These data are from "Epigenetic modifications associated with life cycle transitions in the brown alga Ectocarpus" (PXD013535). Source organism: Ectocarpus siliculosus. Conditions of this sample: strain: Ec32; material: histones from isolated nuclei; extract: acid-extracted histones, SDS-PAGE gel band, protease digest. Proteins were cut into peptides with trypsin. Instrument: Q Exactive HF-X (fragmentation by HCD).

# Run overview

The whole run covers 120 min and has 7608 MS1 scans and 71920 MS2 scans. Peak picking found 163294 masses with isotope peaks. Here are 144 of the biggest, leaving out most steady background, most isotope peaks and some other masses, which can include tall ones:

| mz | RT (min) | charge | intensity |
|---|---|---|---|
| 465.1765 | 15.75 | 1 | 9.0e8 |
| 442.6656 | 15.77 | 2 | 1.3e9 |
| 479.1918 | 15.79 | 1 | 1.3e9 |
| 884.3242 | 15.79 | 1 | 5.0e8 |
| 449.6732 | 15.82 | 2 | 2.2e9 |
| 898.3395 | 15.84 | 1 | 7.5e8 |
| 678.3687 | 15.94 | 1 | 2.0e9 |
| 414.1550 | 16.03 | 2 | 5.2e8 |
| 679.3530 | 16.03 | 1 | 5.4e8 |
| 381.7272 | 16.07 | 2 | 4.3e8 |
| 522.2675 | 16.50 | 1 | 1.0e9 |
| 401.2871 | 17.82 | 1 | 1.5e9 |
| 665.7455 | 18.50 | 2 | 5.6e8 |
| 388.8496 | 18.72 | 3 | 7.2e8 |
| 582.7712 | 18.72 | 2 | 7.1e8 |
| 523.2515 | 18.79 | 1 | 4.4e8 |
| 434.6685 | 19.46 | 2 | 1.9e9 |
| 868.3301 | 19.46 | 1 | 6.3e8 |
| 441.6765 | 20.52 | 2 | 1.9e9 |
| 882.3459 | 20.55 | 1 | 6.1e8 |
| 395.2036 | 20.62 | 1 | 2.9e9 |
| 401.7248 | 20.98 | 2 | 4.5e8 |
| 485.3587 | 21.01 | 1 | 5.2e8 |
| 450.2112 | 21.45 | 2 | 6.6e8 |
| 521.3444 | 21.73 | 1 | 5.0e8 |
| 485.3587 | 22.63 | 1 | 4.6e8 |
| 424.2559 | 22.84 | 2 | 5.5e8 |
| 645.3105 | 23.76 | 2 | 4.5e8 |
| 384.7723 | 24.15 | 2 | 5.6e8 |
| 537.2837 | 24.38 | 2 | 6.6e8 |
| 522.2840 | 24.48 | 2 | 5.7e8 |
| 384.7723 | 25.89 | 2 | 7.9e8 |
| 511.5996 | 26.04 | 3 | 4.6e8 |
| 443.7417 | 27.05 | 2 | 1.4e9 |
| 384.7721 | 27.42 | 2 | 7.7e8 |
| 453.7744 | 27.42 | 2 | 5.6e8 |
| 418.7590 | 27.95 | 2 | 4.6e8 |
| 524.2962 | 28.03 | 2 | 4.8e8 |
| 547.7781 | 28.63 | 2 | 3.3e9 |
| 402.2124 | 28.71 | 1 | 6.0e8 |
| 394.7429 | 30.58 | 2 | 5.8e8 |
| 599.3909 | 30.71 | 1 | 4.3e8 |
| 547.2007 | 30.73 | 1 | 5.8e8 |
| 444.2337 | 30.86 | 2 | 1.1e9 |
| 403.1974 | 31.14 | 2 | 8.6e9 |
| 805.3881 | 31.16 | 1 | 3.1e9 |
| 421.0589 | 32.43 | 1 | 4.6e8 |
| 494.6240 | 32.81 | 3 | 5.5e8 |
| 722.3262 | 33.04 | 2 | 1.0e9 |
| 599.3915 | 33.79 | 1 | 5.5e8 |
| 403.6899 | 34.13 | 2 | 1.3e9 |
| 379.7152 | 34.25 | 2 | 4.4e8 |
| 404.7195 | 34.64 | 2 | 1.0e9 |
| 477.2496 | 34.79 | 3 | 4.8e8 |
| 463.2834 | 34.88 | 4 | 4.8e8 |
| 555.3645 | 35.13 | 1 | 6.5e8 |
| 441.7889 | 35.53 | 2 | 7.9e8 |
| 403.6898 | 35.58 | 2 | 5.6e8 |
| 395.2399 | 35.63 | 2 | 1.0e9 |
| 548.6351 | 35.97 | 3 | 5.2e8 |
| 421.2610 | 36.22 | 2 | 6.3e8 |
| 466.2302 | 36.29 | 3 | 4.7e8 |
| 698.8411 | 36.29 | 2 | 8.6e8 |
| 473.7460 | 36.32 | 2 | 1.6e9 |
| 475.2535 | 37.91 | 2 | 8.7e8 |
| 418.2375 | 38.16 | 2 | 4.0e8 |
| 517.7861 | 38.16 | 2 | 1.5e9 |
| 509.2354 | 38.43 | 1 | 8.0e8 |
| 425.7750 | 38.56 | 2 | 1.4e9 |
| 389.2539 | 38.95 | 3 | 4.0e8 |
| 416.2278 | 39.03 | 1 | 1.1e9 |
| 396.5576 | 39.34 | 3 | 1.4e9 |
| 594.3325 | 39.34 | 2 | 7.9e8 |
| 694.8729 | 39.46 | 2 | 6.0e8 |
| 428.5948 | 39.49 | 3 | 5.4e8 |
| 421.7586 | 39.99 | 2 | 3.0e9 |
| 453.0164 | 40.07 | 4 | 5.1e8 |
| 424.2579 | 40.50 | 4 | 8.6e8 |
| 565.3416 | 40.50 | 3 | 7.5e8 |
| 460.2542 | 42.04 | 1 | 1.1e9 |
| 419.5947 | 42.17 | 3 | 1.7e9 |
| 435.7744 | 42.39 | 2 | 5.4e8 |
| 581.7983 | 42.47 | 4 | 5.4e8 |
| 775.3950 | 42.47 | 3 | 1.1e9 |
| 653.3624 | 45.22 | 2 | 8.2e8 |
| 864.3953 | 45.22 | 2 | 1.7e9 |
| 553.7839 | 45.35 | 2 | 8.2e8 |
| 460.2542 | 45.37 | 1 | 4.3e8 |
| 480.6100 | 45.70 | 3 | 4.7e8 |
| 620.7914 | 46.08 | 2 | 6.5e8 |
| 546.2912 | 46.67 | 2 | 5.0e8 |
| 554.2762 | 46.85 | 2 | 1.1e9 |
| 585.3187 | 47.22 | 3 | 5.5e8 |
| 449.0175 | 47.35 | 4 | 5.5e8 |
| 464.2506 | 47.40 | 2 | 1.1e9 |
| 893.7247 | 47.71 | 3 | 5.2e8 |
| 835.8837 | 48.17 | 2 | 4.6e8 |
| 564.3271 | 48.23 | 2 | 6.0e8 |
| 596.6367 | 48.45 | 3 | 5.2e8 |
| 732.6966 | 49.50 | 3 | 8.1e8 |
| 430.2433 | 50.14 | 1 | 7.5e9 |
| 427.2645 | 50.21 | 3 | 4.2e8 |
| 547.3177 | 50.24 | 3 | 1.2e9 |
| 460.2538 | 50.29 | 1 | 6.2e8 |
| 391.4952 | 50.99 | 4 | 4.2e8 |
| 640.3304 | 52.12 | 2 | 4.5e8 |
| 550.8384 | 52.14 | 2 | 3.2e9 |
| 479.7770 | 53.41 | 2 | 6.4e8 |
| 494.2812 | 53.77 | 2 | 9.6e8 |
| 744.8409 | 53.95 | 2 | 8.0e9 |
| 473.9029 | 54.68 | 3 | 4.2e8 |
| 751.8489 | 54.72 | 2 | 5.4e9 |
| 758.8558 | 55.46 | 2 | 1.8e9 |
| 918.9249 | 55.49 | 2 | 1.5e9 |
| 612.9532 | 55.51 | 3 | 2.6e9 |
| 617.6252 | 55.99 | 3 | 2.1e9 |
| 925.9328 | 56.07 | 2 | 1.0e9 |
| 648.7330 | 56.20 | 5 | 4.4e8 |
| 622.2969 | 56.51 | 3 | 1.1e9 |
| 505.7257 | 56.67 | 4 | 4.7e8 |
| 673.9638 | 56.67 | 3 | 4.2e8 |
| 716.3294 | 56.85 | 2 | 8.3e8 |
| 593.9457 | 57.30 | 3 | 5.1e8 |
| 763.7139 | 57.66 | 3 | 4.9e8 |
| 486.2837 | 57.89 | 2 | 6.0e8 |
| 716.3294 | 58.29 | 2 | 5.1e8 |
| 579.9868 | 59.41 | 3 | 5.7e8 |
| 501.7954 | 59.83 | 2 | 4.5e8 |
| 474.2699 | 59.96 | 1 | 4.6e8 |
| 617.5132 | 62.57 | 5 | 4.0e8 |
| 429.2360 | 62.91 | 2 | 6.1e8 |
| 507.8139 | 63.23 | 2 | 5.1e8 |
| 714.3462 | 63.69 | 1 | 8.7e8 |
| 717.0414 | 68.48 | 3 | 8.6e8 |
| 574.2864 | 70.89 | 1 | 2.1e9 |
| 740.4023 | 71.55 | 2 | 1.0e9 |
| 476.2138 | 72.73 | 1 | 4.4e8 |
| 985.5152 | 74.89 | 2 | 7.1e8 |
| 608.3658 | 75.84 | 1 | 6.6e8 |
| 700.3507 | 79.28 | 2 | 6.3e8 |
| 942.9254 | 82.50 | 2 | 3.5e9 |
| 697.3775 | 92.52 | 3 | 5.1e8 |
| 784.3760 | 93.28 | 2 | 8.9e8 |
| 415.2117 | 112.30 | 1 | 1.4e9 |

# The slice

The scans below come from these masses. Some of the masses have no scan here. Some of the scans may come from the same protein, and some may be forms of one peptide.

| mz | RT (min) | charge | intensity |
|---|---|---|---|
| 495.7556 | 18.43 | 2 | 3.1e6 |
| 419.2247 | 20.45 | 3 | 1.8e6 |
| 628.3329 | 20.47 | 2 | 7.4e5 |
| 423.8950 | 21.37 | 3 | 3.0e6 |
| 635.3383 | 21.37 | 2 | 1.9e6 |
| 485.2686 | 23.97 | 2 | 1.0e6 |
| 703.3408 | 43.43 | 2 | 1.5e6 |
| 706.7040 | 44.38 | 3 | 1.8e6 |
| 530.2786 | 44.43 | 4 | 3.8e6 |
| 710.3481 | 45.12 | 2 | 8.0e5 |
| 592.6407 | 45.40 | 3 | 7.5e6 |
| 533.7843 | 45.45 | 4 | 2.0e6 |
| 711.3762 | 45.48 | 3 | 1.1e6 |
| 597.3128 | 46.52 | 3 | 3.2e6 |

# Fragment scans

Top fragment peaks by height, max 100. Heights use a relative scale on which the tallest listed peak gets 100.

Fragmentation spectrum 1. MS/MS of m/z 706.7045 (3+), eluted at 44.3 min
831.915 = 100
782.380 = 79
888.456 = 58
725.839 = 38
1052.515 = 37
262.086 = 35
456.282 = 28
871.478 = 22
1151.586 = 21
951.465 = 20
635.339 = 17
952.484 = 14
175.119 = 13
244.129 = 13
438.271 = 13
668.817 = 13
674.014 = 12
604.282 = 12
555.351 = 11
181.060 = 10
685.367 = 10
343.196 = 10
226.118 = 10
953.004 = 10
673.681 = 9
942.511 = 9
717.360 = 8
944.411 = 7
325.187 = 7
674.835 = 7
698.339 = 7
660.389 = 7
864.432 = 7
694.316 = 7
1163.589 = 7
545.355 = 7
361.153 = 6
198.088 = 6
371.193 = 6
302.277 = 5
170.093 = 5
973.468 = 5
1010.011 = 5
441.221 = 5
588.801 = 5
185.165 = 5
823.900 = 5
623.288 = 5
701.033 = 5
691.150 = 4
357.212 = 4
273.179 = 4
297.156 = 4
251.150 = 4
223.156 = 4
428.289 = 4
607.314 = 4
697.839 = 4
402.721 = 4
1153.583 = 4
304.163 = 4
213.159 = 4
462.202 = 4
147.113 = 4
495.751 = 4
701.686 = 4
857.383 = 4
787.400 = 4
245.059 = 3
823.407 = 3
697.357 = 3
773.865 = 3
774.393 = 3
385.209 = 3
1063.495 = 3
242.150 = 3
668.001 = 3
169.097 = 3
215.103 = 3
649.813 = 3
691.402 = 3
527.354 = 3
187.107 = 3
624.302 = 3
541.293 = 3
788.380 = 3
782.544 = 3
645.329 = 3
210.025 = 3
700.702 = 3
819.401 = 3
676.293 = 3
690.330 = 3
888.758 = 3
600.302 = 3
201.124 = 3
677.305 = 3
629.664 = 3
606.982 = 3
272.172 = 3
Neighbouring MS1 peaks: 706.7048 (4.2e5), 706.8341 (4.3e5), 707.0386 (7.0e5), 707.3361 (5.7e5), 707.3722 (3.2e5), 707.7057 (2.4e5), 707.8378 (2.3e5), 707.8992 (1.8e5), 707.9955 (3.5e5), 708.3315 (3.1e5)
Possible peptides:
1) VDKLVLNC[+57.0215]SVGESGDRLTR, very high
Assignments:
| m/z | ion |
|---|---|
| 175.119 | y1 |
| 545.355 | y4 |
| 273.179 | y4^2+ |
| 402.721 | y7^2+ |
| 495.751 | y9^2+ |
| 588.801 | y11^2+ |
| 668.817 | y12^2+ |
| 725.839 | y13^2+ |
| 782.380 | y14^2+ |
| 831.915 | y15^2+ |
| 888.456 | y16^2+ |
| 635.339 | y17^3+ |
| 1010.011 | y18^2+ |
| 673.681 | y18^3+ |
| 215.103 | b2 |
| 343.196 | b3 |
| 456.282 | b4 |
| 555.351 | b5 |
| 942.511 | b8 |
| 787.400 | y7-NH3 |
| 973.468 | y9-NH3 |
| 773.865 | y14-NH3^2+ |
| 823.407 | y15-NH3^2+ |
| 325.187 | b3-H2O |
| 438.271 | b4-H2O |
| 187.107 | a2 |
| 428.289 | a4 |
| 527.354 | a5 |
| 700.702 | prec-H2O^3+ |
| 701.033 | prec-NH3^3+ |
| 185.165 | internal LV-CO |
| 213.159 | internal LV |
| 244.129 | internal DK |
| 357.212 | internal DKL |
| 674.014 | y18^3+ isotope |

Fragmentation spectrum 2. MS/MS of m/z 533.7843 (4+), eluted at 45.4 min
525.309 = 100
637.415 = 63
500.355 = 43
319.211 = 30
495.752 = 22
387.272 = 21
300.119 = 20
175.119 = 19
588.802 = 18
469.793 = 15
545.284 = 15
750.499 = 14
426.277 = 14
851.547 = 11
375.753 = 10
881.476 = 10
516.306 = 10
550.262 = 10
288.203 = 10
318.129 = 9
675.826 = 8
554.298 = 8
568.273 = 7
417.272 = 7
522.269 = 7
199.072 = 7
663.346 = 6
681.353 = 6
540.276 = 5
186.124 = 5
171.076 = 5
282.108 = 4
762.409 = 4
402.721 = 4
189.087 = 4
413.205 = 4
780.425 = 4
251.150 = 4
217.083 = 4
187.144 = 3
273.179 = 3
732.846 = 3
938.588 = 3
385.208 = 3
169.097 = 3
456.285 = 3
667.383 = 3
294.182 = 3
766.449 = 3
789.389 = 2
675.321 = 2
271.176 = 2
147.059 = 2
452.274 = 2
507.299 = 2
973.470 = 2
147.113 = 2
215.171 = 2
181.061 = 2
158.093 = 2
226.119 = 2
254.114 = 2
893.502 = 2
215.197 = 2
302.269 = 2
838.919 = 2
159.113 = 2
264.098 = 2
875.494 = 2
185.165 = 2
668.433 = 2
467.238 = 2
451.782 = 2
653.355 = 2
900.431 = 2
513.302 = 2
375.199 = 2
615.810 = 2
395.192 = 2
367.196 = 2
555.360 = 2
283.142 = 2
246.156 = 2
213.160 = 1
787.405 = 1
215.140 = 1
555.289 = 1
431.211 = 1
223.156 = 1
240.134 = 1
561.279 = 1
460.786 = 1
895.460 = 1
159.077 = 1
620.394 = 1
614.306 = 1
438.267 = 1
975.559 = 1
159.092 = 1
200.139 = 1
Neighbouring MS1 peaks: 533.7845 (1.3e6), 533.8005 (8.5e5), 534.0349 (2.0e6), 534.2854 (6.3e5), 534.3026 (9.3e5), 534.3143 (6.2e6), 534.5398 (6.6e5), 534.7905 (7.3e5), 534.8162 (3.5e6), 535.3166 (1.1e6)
Compared with scan 1, this peptide measures about 14.02 Da heavier. Recurring here: scan 1's y1, y4^2+, y7^2+, y9^2+ and y11^2+.
Possible peptides:
1) VDK[+14.0157]LVLNC[+57.0215]SVGESGDRLTR, moderate
Assignments:
| m/z | ion |
|---|---|
| 175.119 | y1 |
| 273.179 | y4^2+ |
| 402.721 | y7^2+ |
| 467.238 | y8^2+ |
| 495.752 | y9^2+ |
| 545.284 | y10^2+ |
| 588.802 | y11^2+ |
| 158.093 | y1-NH3 |
| 186.124 | y3-H2O^2+ |
| 787.405 | y7-NH3 |
| 973.470 | y9-NH3 |
Likely also present: GKDVLPYFK [z=2] - y1 147.113, y2 294.182, b5 513.302, y4 554.298, y5 667.383, y6 766.449, y7 881.476

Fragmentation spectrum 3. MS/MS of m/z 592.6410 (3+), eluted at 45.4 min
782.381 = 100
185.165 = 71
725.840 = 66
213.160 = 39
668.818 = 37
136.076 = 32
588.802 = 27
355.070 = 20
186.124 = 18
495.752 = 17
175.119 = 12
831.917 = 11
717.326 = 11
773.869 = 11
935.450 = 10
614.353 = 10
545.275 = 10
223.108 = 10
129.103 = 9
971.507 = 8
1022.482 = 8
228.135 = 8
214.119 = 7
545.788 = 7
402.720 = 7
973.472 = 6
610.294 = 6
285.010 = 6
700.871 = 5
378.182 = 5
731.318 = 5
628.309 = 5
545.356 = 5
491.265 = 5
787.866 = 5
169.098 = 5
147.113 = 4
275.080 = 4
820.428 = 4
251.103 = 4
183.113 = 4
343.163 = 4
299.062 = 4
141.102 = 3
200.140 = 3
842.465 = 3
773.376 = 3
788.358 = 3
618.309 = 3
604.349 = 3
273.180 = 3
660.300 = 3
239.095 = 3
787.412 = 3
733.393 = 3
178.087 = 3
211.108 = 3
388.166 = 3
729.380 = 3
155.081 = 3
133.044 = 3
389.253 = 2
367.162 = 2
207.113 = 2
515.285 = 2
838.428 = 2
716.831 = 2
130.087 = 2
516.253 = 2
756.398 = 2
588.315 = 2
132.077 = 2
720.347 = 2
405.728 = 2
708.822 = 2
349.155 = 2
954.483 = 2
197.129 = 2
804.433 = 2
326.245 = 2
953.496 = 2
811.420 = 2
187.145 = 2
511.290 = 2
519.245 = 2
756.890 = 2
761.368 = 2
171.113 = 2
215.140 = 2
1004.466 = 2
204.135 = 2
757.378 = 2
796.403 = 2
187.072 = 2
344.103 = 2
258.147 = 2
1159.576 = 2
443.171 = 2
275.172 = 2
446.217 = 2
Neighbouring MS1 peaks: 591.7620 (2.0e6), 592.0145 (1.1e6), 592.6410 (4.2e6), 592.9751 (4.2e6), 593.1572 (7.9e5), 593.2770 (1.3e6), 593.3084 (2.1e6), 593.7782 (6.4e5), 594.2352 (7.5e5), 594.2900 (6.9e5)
Against scan 1, the neutral mass is about 342.19 Da lighter. Shared peaks include that scan's y4^2+, y7^2+, y9^2+, y11^2+, y12^2+, y13^2+, y14^2+ and y15^2+. Moved by the same mass: that scan's b5 to 213.160 (b2 here).
Possible peptides:
1) LVLNC[+57.0215]SVGESGDRLTR, very high
Assignments:
| m/z | ion |
|---|---|
| 175.119 | y1 |
| 389.253 | y3 |
| 545.356 | y4 |
| 273.180 | y4^2+ |
| 804.433 | y7 |
| 402.720 | y7^2+ |
| 495.752 | y9^2+ |
| 588.802 | y11^2+ |
| 668.818 | y12^2+ |
| 725.840 | y13^2+ |
| 782.381 | y14^2+ |
| 831.917 | y15^2+ |
| 213.160 | b2 |
| 326.245 | b3 |
| 186.124 | y3-H2O^2+ |
| 787.412 | y7-NH3 |
| 973.472 | y9-NH3 |
| 1159.576 | y11-NH3 |
| 660.300 | y12-NH3^2+ |
| 716.831 | y13-H2O^2+ |
| 717.326 | y13-NH3^2+ |
| 773.376 | y14-H2O^2+ |
| 773.869 | y14-NH3^2+ |
| 185.165 | a2 |
| 187.072 | internal GE |
| 187.145 | internal LT-CO |
| 197.129 | internal LT-H2O |
| 200.140 | internal LN-CO |
| 215.140 | internal LT |
| 228.135 | internal LN |
| 275.080 | internal NC[+57.0215] |
| 388.166 | internal LNC[+57.0215] |
| 133.044 | immonium C(cam) |

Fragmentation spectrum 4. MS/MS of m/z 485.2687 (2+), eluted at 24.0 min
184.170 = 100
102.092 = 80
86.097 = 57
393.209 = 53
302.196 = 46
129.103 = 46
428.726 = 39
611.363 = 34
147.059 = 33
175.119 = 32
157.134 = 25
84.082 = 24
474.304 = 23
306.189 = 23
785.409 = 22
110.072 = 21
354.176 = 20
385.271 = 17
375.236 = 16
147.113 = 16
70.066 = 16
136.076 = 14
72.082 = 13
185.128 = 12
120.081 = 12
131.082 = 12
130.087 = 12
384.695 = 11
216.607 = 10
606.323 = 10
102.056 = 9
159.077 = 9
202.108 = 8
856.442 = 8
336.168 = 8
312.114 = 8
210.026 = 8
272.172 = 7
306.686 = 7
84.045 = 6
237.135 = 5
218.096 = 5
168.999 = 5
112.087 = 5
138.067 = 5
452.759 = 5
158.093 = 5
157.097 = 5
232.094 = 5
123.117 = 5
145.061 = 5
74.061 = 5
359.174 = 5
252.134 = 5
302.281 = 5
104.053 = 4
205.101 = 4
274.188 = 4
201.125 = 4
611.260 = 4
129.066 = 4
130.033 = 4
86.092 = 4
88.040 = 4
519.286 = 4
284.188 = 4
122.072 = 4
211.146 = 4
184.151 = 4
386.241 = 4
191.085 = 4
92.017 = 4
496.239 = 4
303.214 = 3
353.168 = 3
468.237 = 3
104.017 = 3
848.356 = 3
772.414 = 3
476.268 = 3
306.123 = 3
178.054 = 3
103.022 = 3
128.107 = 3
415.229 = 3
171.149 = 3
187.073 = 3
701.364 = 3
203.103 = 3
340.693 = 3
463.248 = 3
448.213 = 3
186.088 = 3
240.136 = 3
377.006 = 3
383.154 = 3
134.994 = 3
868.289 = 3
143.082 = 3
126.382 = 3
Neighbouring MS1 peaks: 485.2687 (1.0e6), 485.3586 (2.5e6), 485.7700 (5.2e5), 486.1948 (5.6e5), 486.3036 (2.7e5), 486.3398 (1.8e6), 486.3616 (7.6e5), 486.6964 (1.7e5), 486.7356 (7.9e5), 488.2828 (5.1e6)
Possible peptides:
1) IAC[+71.0371]HVTVR, high
Assignments:
| m/z | ion |
|---|---|
| 175.119 | y1 |
| 274.188 | y2 |
| 375.236 | y3 |
| 474.304 | y4 |
| 611.363 | y5 |
| 306.189 | y5^2+ |
| 785.409 | y6 |
| 393.209 | y6^2+ |
| 856.442 | y7 |
| 428.726 | y7^2+ |
| 185.128 | b2 |
| 359.174 | b3 |
| 496.239 | b4 |
| 158.093 | y1-NH3 |
| 384.695 | y6-NH3^2+ |
| 157.134 | a2 |
| 468.237 | a4 |
| 476.268 | prec-H2O^2+ |
| 72.082 | immonium V |
| 74.061 | immonium T |
| 86.097 | immonium L/I |
| 110.072 | immonium H |
| 112.087 | immonium R-NH3 |

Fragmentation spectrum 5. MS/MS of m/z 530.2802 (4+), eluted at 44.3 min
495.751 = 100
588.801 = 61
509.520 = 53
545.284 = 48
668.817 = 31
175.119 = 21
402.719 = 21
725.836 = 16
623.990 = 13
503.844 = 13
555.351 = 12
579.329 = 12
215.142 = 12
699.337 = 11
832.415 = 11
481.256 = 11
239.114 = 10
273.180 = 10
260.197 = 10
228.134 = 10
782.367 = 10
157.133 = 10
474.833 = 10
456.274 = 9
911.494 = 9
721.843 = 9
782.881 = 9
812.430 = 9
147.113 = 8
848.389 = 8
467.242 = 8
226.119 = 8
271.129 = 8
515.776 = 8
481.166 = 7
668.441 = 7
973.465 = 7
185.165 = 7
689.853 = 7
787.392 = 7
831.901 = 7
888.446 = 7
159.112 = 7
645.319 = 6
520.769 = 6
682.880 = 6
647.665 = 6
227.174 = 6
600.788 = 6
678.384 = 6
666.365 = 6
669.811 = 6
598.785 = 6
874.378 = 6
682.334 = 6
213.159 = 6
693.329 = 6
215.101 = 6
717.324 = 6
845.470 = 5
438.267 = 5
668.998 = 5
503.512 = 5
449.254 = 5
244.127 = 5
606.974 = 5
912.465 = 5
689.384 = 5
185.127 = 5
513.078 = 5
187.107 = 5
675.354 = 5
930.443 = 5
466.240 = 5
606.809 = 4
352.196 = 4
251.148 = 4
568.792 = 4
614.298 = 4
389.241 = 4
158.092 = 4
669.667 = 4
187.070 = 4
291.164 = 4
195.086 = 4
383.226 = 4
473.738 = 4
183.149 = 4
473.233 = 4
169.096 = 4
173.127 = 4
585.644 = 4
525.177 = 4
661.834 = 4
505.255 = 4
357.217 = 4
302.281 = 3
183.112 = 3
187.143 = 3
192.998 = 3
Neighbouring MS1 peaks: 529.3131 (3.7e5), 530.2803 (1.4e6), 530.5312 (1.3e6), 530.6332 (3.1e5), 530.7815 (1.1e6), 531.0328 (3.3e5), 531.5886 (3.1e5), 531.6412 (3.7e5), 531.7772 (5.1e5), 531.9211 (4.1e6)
The same neutral mass as scan 1, at another charge and at about the same time. Recurring here: that scan's y7^2+, y9^2+, y11^2+, y12^2+, y13^2+, y14^2+, y15^2+ and y16^2+.
Possible peptides:
1) VDKLVLNC[+57.0215]SVGESGDRLTR, very high
Assignments:
| m/z | ion |
|---|---|
| 175.119 | y1 |
| 273.180 | y4^2+ |
| 402.719 | y7^2+ |
| 467.242 | y8^2+ |
| 495.751 | y9^2+ |
| 545.284 | y10^2+ |
| 588.801 | y11^2+ |
| 668.817 | y12^2+ |
| 725.836 | y13^2+ |
| 782.367 | y14^2+ |
| 831.901 | y15^2+ |
| 888.446 | y16^2+ |
| 215.101 | b2 |
| 456.274 | b4 |
| 555.351 | b5 |
| 668.441 | b6 |
| 787.392 | b15^2+ |
| 158.092 | y1-NH3 |
| 973.465 | y9-NH3 |
| 717.324 | y13-NH3^2+ |
| 438.267 | b4-H2O |
| 383.226 | b7-NH3^2+ |
| 187.107 | a2 |
| 185.165 | internal LV-CO |
| 187.070 | internal GE |
| 213.159 | internal LV |
| 228.134 | internal LN |
| 244.127 | internal DK |

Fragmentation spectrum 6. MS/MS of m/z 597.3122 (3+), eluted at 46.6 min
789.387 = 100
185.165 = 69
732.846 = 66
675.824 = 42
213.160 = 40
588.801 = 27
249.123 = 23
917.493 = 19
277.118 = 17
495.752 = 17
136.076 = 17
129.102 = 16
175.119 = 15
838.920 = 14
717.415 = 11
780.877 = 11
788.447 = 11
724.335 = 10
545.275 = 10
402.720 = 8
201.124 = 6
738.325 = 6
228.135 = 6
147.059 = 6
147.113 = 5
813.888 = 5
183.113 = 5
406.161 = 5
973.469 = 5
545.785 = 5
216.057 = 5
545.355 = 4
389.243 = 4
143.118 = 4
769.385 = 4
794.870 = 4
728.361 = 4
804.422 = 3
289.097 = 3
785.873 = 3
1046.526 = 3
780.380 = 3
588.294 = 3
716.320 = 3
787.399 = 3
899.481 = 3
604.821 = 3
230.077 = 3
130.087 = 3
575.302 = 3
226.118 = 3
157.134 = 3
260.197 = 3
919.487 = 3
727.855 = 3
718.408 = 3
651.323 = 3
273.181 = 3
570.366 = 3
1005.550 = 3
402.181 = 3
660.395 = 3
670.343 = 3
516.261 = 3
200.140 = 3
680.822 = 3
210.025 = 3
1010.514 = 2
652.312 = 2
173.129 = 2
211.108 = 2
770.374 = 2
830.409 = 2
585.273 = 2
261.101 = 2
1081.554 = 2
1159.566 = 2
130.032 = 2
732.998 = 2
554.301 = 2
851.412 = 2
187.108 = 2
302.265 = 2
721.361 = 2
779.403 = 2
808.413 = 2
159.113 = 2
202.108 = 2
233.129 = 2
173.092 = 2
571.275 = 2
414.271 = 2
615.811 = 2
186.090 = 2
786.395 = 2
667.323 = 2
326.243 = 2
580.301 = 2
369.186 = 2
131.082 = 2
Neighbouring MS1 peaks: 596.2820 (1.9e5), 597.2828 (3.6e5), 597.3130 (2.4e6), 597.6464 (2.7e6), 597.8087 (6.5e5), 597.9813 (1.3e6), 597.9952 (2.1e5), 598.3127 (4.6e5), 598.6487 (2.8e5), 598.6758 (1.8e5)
Compared with scan 3, the neutral mass is about 14.01 Da heavier. The peaks in common include that scan's b2, b3, y1, y4, y4^2+, y7^2+, y9^2+ and y11^2+. Shifted by that mass, divided by the ion's charge: that scan's y12^2+ to 675.824, y13^2+ to 732.846, y14^2+ to 789.387, y15^2+ to 838.920.
Possible peptides:
1) LVLNC[+71.0371]SVGESGDRLTR, high
Assignments:
| m/z | ion |
|---|---|
| 175.119 | y1 |
| 545.355 | y4 |
| 273.181 | y4^2+ |
| 402.720 | y7^2+ |
| 495.752 | y9^2+ |
| 588.801 | y11^2+ |
| 675.824 | y12^2+ |
| 732.846 | y13^2+ |
| 789.387 | y14^2+ |
| 838.920 | y15^2+ |
| 213.160 | b2 |
| 326.243 | b3 |
| 808.413 | b15^2+ |
| 787.399 | y7-NH3 |
| 973.469 | y9-NH3 |
| 1159.566 | y11-NH3 |
| 724.335 | y13-NH3^2+ |
| 780.380 | y14-H2O^2+ |
| 780.877 | y14-NH3^2+ |
| 830.409 | y15-NH3^2+ |
| 185.165 | a2 |
| 159.113 | internal SV-CO |
| 187.108 | internal SV |
| 200.140 | internal LN-CO |
| 228.135 | internal LN |
| 261.101 | internal NC[+71.0371]-CO |
| 289.097 | internal NC[+71.0371] |
| 402.181 | internal LNC[+71.0371] |

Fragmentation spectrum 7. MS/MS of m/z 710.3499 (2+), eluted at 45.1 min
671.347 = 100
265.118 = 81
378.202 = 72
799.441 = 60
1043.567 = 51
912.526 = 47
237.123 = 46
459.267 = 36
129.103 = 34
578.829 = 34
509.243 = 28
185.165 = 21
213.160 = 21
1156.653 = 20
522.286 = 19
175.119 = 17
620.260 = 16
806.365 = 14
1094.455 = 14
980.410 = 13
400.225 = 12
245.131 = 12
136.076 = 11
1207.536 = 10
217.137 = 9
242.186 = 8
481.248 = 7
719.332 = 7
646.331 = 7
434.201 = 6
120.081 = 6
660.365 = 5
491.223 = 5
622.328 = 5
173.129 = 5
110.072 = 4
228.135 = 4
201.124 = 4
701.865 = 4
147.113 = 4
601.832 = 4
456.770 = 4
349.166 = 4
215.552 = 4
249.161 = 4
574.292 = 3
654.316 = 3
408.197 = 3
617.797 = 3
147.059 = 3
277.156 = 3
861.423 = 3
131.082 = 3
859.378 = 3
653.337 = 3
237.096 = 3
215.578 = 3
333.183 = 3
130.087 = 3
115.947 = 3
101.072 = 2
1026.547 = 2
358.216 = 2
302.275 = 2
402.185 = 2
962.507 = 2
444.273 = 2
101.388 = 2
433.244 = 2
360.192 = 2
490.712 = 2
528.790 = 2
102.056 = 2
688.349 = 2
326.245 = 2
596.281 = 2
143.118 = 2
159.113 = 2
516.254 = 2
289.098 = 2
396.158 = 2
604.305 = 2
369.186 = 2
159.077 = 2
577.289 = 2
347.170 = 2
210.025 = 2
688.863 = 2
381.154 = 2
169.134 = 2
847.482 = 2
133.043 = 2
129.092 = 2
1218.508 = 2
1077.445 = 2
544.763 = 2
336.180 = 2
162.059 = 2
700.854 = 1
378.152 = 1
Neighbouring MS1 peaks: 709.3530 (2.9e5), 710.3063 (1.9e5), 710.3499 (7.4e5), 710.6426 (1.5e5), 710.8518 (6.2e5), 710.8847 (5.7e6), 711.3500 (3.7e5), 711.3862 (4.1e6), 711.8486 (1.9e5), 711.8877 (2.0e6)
Possible peptides:
1) LVLNC[+71.0371]SVGESGDR, low
Assignments:
| m/z | ion |
|---|---|
| 175.119 | y1 |
| 347.170 | y3 |
| 434.201 | y4 |
| 620.260 | y6 |
| 719.332 | y7 |
| 806.365 | y8 |
| 980.410 | y9 |
| 490.712 | y9^2+ |
| 1094.455 | y10 |
| 1207.536 | y11 |
| 213.160 | b2 |
| 326.245 | b3 |
| 185.165 | a2 |
| 102.056 | immonium E |

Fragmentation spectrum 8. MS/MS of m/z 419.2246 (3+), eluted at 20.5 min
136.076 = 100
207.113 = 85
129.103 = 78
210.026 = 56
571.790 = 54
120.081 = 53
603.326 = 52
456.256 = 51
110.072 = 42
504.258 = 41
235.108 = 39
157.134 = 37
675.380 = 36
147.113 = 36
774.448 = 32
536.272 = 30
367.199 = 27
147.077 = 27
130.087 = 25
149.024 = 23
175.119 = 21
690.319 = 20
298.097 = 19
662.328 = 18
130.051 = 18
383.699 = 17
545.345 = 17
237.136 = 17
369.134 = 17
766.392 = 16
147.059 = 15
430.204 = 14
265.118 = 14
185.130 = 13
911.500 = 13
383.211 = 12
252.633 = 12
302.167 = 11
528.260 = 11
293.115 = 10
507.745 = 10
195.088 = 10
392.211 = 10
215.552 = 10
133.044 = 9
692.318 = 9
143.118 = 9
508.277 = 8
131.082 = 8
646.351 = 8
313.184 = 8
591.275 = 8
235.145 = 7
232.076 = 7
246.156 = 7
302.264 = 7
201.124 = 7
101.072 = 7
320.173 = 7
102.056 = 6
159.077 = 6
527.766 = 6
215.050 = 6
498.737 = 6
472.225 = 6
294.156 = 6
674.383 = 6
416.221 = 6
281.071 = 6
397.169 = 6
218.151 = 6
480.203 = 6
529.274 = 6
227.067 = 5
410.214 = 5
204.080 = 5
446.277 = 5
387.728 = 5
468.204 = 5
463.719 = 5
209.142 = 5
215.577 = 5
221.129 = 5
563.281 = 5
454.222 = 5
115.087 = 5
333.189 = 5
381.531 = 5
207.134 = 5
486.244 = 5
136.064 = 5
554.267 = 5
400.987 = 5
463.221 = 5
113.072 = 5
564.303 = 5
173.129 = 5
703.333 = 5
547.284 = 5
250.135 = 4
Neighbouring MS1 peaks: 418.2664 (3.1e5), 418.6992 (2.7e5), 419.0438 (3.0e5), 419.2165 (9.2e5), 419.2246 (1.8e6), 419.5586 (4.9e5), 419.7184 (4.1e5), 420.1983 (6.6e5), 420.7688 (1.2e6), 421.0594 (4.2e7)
Relative to scan 4, this peptide measures about 286.13 Da heavier. Shared peaks include that scan's b2. Shifted by that mass, divided by the ion's charge: scan 4's y6^2+ to 536.272 (y9^2+ here), y7^2+ to 571.790 (y10^2+ here).
Possible peptides:
1) IAC[+57.0215]HVTVRGDK, very high
Assignments:
| m/z | ion |
|---|---|
| 147.113 | y1 |
| 675.380 | y6 |
| 774.448 | y7 |
| 387.728 | y7^2+ |
| 911.500 | y8 |
| 456.256 | y8^2+ |
| 536.272 | y9^2+ |
| 571.790 | y10^2+ |
| 381.531 | y10^3+ |
| 185.130 | b2 |
| 129.103 | y1-H2O |
| 130.087 | y1-NH3 |
| 563.281 | b5-H2O |
| 157.134 | a2 |
| 369.134 | internal AC[+57.0215]H |
| 397.169 | internal C[+57.0215]HV |
| 468.204 | internal AC[+57.0215]HV |
| 110.072 | immonium H |
| 133.044 | immonium C(cam) |

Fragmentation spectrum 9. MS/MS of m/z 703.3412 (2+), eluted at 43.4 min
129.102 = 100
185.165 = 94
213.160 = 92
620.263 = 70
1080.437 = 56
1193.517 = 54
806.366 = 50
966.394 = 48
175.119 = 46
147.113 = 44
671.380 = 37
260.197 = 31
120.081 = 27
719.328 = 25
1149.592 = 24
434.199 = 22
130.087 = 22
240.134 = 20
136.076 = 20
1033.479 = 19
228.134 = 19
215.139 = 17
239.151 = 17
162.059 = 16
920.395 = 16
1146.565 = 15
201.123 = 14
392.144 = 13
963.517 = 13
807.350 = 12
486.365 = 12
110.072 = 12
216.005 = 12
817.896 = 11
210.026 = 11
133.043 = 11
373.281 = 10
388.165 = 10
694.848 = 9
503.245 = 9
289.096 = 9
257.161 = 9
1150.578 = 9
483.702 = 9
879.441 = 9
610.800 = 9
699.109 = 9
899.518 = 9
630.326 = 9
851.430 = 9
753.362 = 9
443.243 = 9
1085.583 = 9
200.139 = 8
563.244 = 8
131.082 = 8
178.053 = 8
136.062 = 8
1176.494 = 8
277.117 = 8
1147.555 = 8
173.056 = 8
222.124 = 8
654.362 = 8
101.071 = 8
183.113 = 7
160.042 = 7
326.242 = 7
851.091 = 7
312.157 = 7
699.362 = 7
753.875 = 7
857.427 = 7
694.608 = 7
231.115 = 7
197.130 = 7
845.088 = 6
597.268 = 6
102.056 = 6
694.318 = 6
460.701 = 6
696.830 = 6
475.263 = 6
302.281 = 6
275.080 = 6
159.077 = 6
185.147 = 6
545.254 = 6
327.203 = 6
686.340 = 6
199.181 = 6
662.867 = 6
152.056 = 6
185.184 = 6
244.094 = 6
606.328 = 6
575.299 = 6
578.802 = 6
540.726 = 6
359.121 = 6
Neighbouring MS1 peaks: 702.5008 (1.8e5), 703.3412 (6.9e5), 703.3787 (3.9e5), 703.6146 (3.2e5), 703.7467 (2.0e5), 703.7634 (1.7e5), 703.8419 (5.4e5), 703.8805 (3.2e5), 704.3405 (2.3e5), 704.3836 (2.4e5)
Relative to scan 3, this peptide measures about 370.23 Da lighter. The peaks in common include scan 3's b2, b3 and y1. Moved by the same mass, divided by the ion's charge: scan 3's y7 to 434.199 (y4 here), y12^2+ to 483.702 (y9^2+ here), y13^2+ to 540.726 (y10^2+ here), y14^2+ to 597.268 (y11^2+ here).
Possible peptides:
1) LVLNC[+57.0215]SVGESGDR, very high
Assignments:
| m/z | ion |
|---|---|
| 175.119 | y1 |
| 434.199 | y4 |
| 563.244 | y5 |
| 620.263 | y6 |
| 719.328 | y7 |
| 806.366 | y8 |
| 966.394 | y9 |
| 483.702 | y9^2+ |
| 1080.437 | y10 |
| 540.726 | y10^2+ |
| 1193.517 | y11 |
| 597.268 | y11^2+ |
| 213.160 | b2 |
| 326.242 | b3 |
| 1176.494 | y11-NH3 |
| 185.165 | a2 |
| 327.203 | internal VLN |
| 388.165 | internal LNC[+57.0215] |
| 102.056 | immonium E |
| 133.043 | immonium C(cam) |
Likely also present: KQWSQM[+15.9949]DIIIK [z=2] - y1 147.113, b2 257.161, y2 260.197, y3 373.281, b3 443.243, y4 486.365, b7 920.395, y8 963.517, b8 1033.479, b9 1146.565, y9 1149.592

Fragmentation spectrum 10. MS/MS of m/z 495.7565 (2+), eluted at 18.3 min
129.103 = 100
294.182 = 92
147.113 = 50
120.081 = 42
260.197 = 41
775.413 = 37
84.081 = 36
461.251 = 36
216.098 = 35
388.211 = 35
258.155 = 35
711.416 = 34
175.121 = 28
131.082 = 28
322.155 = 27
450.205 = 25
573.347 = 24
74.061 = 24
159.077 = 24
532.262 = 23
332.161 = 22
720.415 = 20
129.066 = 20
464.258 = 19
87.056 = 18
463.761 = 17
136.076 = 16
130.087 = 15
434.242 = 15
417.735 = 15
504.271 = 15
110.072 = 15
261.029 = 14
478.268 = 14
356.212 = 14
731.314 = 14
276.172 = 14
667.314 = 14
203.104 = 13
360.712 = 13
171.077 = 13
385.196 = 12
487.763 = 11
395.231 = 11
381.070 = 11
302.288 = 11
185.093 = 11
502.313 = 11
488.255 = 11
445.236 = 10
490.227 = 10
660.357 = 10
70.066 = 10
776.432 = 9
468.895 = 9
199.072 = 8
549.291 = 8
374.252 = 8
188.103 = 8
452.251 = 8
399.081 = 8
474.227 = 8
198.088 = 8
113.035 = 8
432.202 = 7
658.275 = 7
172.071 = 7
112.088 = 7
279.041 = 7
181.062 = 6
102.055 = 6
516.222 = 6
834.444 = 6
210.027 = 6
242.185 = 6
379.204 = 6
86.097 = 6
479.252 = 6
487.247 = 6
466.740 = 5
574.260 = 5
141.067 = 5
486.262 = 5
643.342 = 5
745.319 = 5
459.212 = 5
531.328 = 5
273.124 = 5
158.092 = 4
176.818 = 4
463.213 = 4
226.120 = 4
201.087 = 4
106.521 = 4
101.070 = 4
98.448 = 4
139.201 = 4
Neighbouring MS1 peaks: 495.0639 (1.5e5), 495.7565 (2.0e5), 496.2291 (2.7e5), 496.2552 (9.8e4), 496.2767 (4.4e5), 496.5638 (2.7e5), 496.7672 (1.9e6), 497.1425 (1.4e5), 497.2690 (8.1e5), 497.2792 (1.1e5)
Possible peptides:
1) TNPM[+15.9949]RDLK, moderate
Assignments:
| m/z | ion |
|---|---|
| 147.113 | y1 |
| 260.197 | y2 |
| 531.328 | y4 |
| 775.413 | y6 |
| 388.211 | y6^2+ |
| 445.236 | y7^2+ |
| 216.098 | b2 |
| 731.314 | b6 |
| 129.103 | y1-H2O |
| 130.087 | y1-NH3 |
| 242.185 | y2-H2O |
| 660.357 | y5-H2O |
| 711.416 | y6-CH4SO |
| 356.212 | y6-CH4SO^2+ |
| 379.204 | y6-H2O^2+ |
| 198.088 | b2-H2O |
| 199.072 | b2-NH3 |
| 667.314 | b6-CH4SO |
| 74.061 | a1 |
| 188.103 | a2 |
| 487.247 | prec-NH3^2+ |
| 516.222 | internal PM[+15.9949]RD |
| 70.066 | immonium P |
| 84.081 | immonium K-NH3 |
| 86.097 | immonium L/I |
| 87.056 | immonium N |
| 112.088 | immonium R-NH3 |

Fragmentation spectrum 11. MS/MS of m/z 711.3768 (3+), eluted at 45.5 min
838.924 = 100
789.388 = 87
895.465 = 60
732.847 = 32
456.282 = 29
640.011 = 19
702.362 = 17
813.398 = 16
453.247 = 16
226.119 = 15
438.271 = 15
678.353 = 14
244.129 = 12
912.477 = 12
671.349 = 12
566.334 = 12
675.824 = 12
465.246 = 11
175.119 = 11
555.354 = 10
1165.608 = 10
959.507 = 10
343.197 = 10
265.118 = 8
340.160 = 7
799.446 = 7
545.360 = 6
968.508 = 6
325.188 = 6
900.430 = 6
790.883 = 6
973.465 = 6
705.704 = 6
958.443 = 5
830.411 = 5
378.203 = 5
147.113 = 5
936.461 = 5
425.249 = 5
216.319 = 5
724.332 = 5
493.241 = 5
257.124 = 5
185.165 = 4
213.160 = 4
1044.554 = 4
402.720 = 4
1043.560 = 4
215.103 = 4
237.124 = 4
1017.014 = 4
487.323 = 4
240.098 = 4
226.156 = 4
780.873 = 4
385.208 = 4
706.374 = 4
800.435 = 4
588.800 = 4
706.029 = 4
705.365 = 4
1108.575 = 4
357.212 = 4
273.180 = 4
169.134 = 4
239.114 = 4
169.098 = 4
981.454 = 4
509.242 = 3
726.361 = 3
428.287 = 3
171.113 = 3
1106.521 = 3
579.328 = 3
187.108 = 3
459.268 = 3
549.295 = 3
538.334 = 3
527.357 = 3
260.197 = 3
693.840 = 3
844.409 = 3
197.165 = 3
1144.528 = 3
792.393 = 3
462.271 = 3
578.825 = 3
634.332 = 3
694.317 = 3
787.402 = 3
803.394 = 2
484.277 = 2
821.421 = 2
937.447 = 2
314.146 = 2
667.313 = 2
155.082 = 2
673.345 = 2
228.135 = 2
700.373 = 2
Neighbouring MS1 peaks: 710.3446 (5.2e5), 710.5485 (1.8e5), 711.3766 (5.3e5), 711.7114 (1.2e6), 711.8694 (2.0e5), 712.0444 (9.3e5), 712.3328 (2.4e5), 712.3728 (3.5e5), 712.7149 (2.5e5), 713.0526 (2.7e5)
Against scan 5, this peptide measures about 14.02 Da heavier. Shared peaks include scan 5's b2, b4, b5, y1, y4^2+ and y7^2+. Shifted by that mass, divided by the ion's charge: that scan's y12^2+ to 675.824, y13^2+ to 732.847, y14^2+ to 789.388, y15^2+ to 838.924, y16^2+ to 895.465.
Possible peptides:
1) VDKLVLNC[+57.0215]SVGE[+14.0157]SGDRLTR, moderate
2) VDKLVLNC[+57.0215]SVGESGDR[+14.0157]LTR, very low
The site of the modification is ambiguous.
Assignments under the best match:
| m/z | ion |
|---|---|
| 175.119 | y1 |
| 273.180 | y4^2+ |
| 402.720 | y7^2+ |
| 675.824 | y12^2+ |
| 732.847 | y13^2+ |
| 789.388 | y14^2+ |
| 838.924 | y15^2+ |
| 895.465 | y16^2+ |
| 959.507 | y17^2+ |
| 640.011 | y17^3+ |
| 678.353 | y18^3+ |
| 215.103 | b2 |
| 343.197 | b3 |
| 456.282 | b4 |
| 555.354 | b5 |
| 700.373 | y6-NH3 |
| 787.402 | y7-NH3 |
| 465.246 | y8-H2O^2+ |
| 667.313 | y12-NH3^2+ |
| 724.332 | y13-NH3^2+ |
| 780.873 | y14-NH3^2+ |
| 830.411 | y15-NH3^2+ |
| 325.188 | b3-H2O |
| 438.271 | b4-H2O |
| 187.108 | a2 |
| 428.287 | a4 |
| 527.357 | a5 |
| 705.365 | prec-H2O^3+ |
| 705.704 | prec-NH3^3+ |
| 185.165 | internal LV-CO |
| 213.160 | internal LV |
| 228.135 | internal LN |
| 244.129 | internal DK |
| 357.212 | internal DKL |

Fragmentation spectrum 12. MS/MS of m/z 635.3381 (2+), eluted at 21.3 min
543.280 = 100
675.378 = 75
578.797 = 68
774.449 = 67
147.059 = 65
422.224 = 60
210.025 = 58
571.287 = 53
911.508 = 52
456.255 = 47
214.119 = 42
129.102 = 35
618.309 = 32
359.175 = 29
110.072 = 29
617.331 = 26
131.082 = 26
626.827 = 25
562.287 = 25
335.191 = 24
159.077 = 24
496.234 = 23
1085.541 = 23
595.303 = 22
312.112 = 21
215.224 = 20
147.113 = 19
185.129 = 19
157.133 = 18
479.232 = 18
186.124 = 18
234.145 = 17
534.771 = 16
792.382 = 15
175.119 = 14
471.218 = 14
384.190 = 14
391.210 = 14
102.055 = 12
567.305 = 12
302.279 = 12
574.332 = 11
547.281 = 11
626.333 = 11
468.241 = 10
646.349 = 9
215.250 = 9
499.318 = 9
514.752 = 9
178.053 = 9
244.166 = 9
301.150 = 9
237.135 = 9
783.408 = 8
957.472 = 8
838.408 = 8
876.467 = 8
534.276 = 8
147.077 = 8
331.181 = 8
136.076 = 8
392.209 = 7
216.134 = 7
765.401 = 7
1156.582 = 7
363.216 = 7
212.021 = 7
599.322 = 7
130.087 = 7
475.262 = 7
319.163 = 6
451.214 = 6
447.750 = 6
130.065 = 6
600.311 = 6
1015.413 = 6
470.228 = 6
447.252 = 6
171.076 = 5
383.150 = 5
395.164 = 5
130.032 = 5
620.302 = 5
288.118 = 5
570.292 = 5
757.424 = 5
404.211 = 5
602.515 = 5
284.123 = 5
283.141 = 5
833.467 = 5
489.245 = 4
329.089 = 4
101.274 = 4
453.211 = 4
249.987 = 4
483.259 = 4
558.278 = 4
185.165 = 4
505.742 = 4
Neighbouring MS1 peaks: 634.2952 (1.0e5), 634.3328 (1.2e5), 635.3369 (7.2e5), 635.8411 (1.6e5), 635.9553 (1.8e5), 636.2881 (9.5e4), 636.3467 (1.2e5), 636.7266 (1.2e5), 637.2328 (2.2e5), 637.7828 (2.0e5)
Relative to scan 8, this peptide measures about 14.01 Da heavier. The peaks in common include scan 8's b2, y1, y6, y7, y8 and y8^2+. Shifted by that mass, divided by the ion's charge: that scan's y9^2+ to 543.280, y10^2+ to 578.797.
Possible peptides:
1) IAC[+71.0371]HVTVRGDK, high
Assignments:
| m/z | ion |
|---|---|
| 147.113 | y1 |
| 319.163 | y3 |
| 475.262 | y4 |
| 574.332 | y5 |
| 675.378 | y6 |
| 774.449 | y7 |
| 911.508 | y8 |
| 456.255 | y8^2+ |
| 543.280 | y9^2+ |
| 1156.582 | y10 |
| 578.797 | y10^2+ |
| 185.129 | b2 |
| 359.175 | b3 |
| 496.234 | b4 |
| 595.303 | b5 |
| 562.287 | b10^2+ |
| 129.102 | y1-H2O |
| 130.087 | y1-NH3 |
| 301.150 | y3-H2O |
| 757.424 | y7-NH3 |
| 447.252 | y8-H2O^2+ |
| 534.276 | y9-H2O^2+ |
| 534.771 | y9-NH3^2+ |
| 570.292 | y10-NH3^2+ |
| 157.133 | a2 |
| 331.181 | a3 |
| 468.241 | a4 |
| 567.305 | a5 |
| 626.333 | prec-H2O^2+ |
| 626.827 | prec-NH3^2+ |
| 237.135 | internal HV |
| 312.112 | internal C[+71.0371]H |
| 383.150 | internal AC[+71.0371]H |
| 110.072 | immonium H |
| 447.750 | y8-H2O^2+ isotope |

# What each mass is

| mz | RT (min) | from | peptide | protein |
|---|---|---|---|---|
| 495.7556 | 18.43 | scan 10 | TNPM[+15.9949]RDLK (uncertain) | 50S ribosomal protein L5, chloroplastic (D7FN46), if the peptide is right |
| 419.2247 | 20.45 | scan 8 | IAC[+57.0215]HVTVRGDK | 50S ribosomal protein L5, chloroplastic (D7FN46) |
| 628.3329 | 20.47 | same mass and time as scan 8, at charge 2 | IAC[+57.0215]HVTVRGDK | 50S ribosomal protein L5, chloroplastic (D7FN46) |
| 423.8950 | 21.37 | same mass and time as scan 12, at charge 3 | IAC[+71.0371]HVTVRGDK | 50S ribosomal protein L5, chloroplastic (D7FN46) |
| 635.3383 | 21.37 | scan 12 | IAC[+71.0371]HVTVRGDK | 50S ribosomal protein L5, chloroplastic (D7FN46) |
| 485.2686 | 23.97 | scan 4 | IAC[+71.0371]HVTVR | 50S ribosomal protein L5, chloroplastic (D7FN46) |
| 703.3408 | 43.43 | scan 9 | LVLNC[+57.0215]SVGESGDR | 50S ribosomal protein L5, chloroplastic (D7FN46) |
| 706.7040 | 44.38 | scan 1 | VDKLVLNC[+57.0215]SVGESGDRLTR | 50S ribosomal protein L5, chloroplastic (D7FN46) |
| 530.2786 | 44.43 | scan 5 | VDKLVLNC[+57.0215]SVGESGDRLTR | 50S ribosomal protein L5, chloroplastic (D7FN46) |
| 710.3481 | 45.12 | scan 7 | LVLNC[+71.0371]SVGESGDR (only a guess) | 50S ribosomal protein L5, chloroplastic (D7FN46), if the peptide is right |
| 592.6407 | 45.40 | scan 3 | LVLNC[+57.0215]SVGESGDRLTR | 50S ribosomal protein L5, chloroplastic (D7FN46) |
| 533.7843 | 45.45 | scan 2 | VDK[+14.0157]LVLNC[+57.0215]SVGESGDRLTR (uncertain) | 50S ribosomal protein L5, chloroplastic (D7FN46), if the peptide is right |
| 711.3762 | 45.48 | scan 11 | VDKLVLNC[+57.0215]SVGE[+14.0157]SGDRLTR (site uncertain) | 50S ribosomal protein L5, chloroplastic (D7FN46) |
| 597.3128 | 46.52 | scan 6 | LVLNC[+71.0371]SVGESGDRLTR | 50S ribosomal protein L5, chloroplastic (D7FN46) |

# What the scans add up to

- Scans 1, 3, 4, 5, 6, 8, 9, 11 and 12: 5 peptides of 50S ribosomal protein L5, chloroplastic (Esi_0175_0012, D7FN46). These scans cover residues 14-32 and 65-75 of its 173 residues. Scans 2, 7 and 10 may belong here too.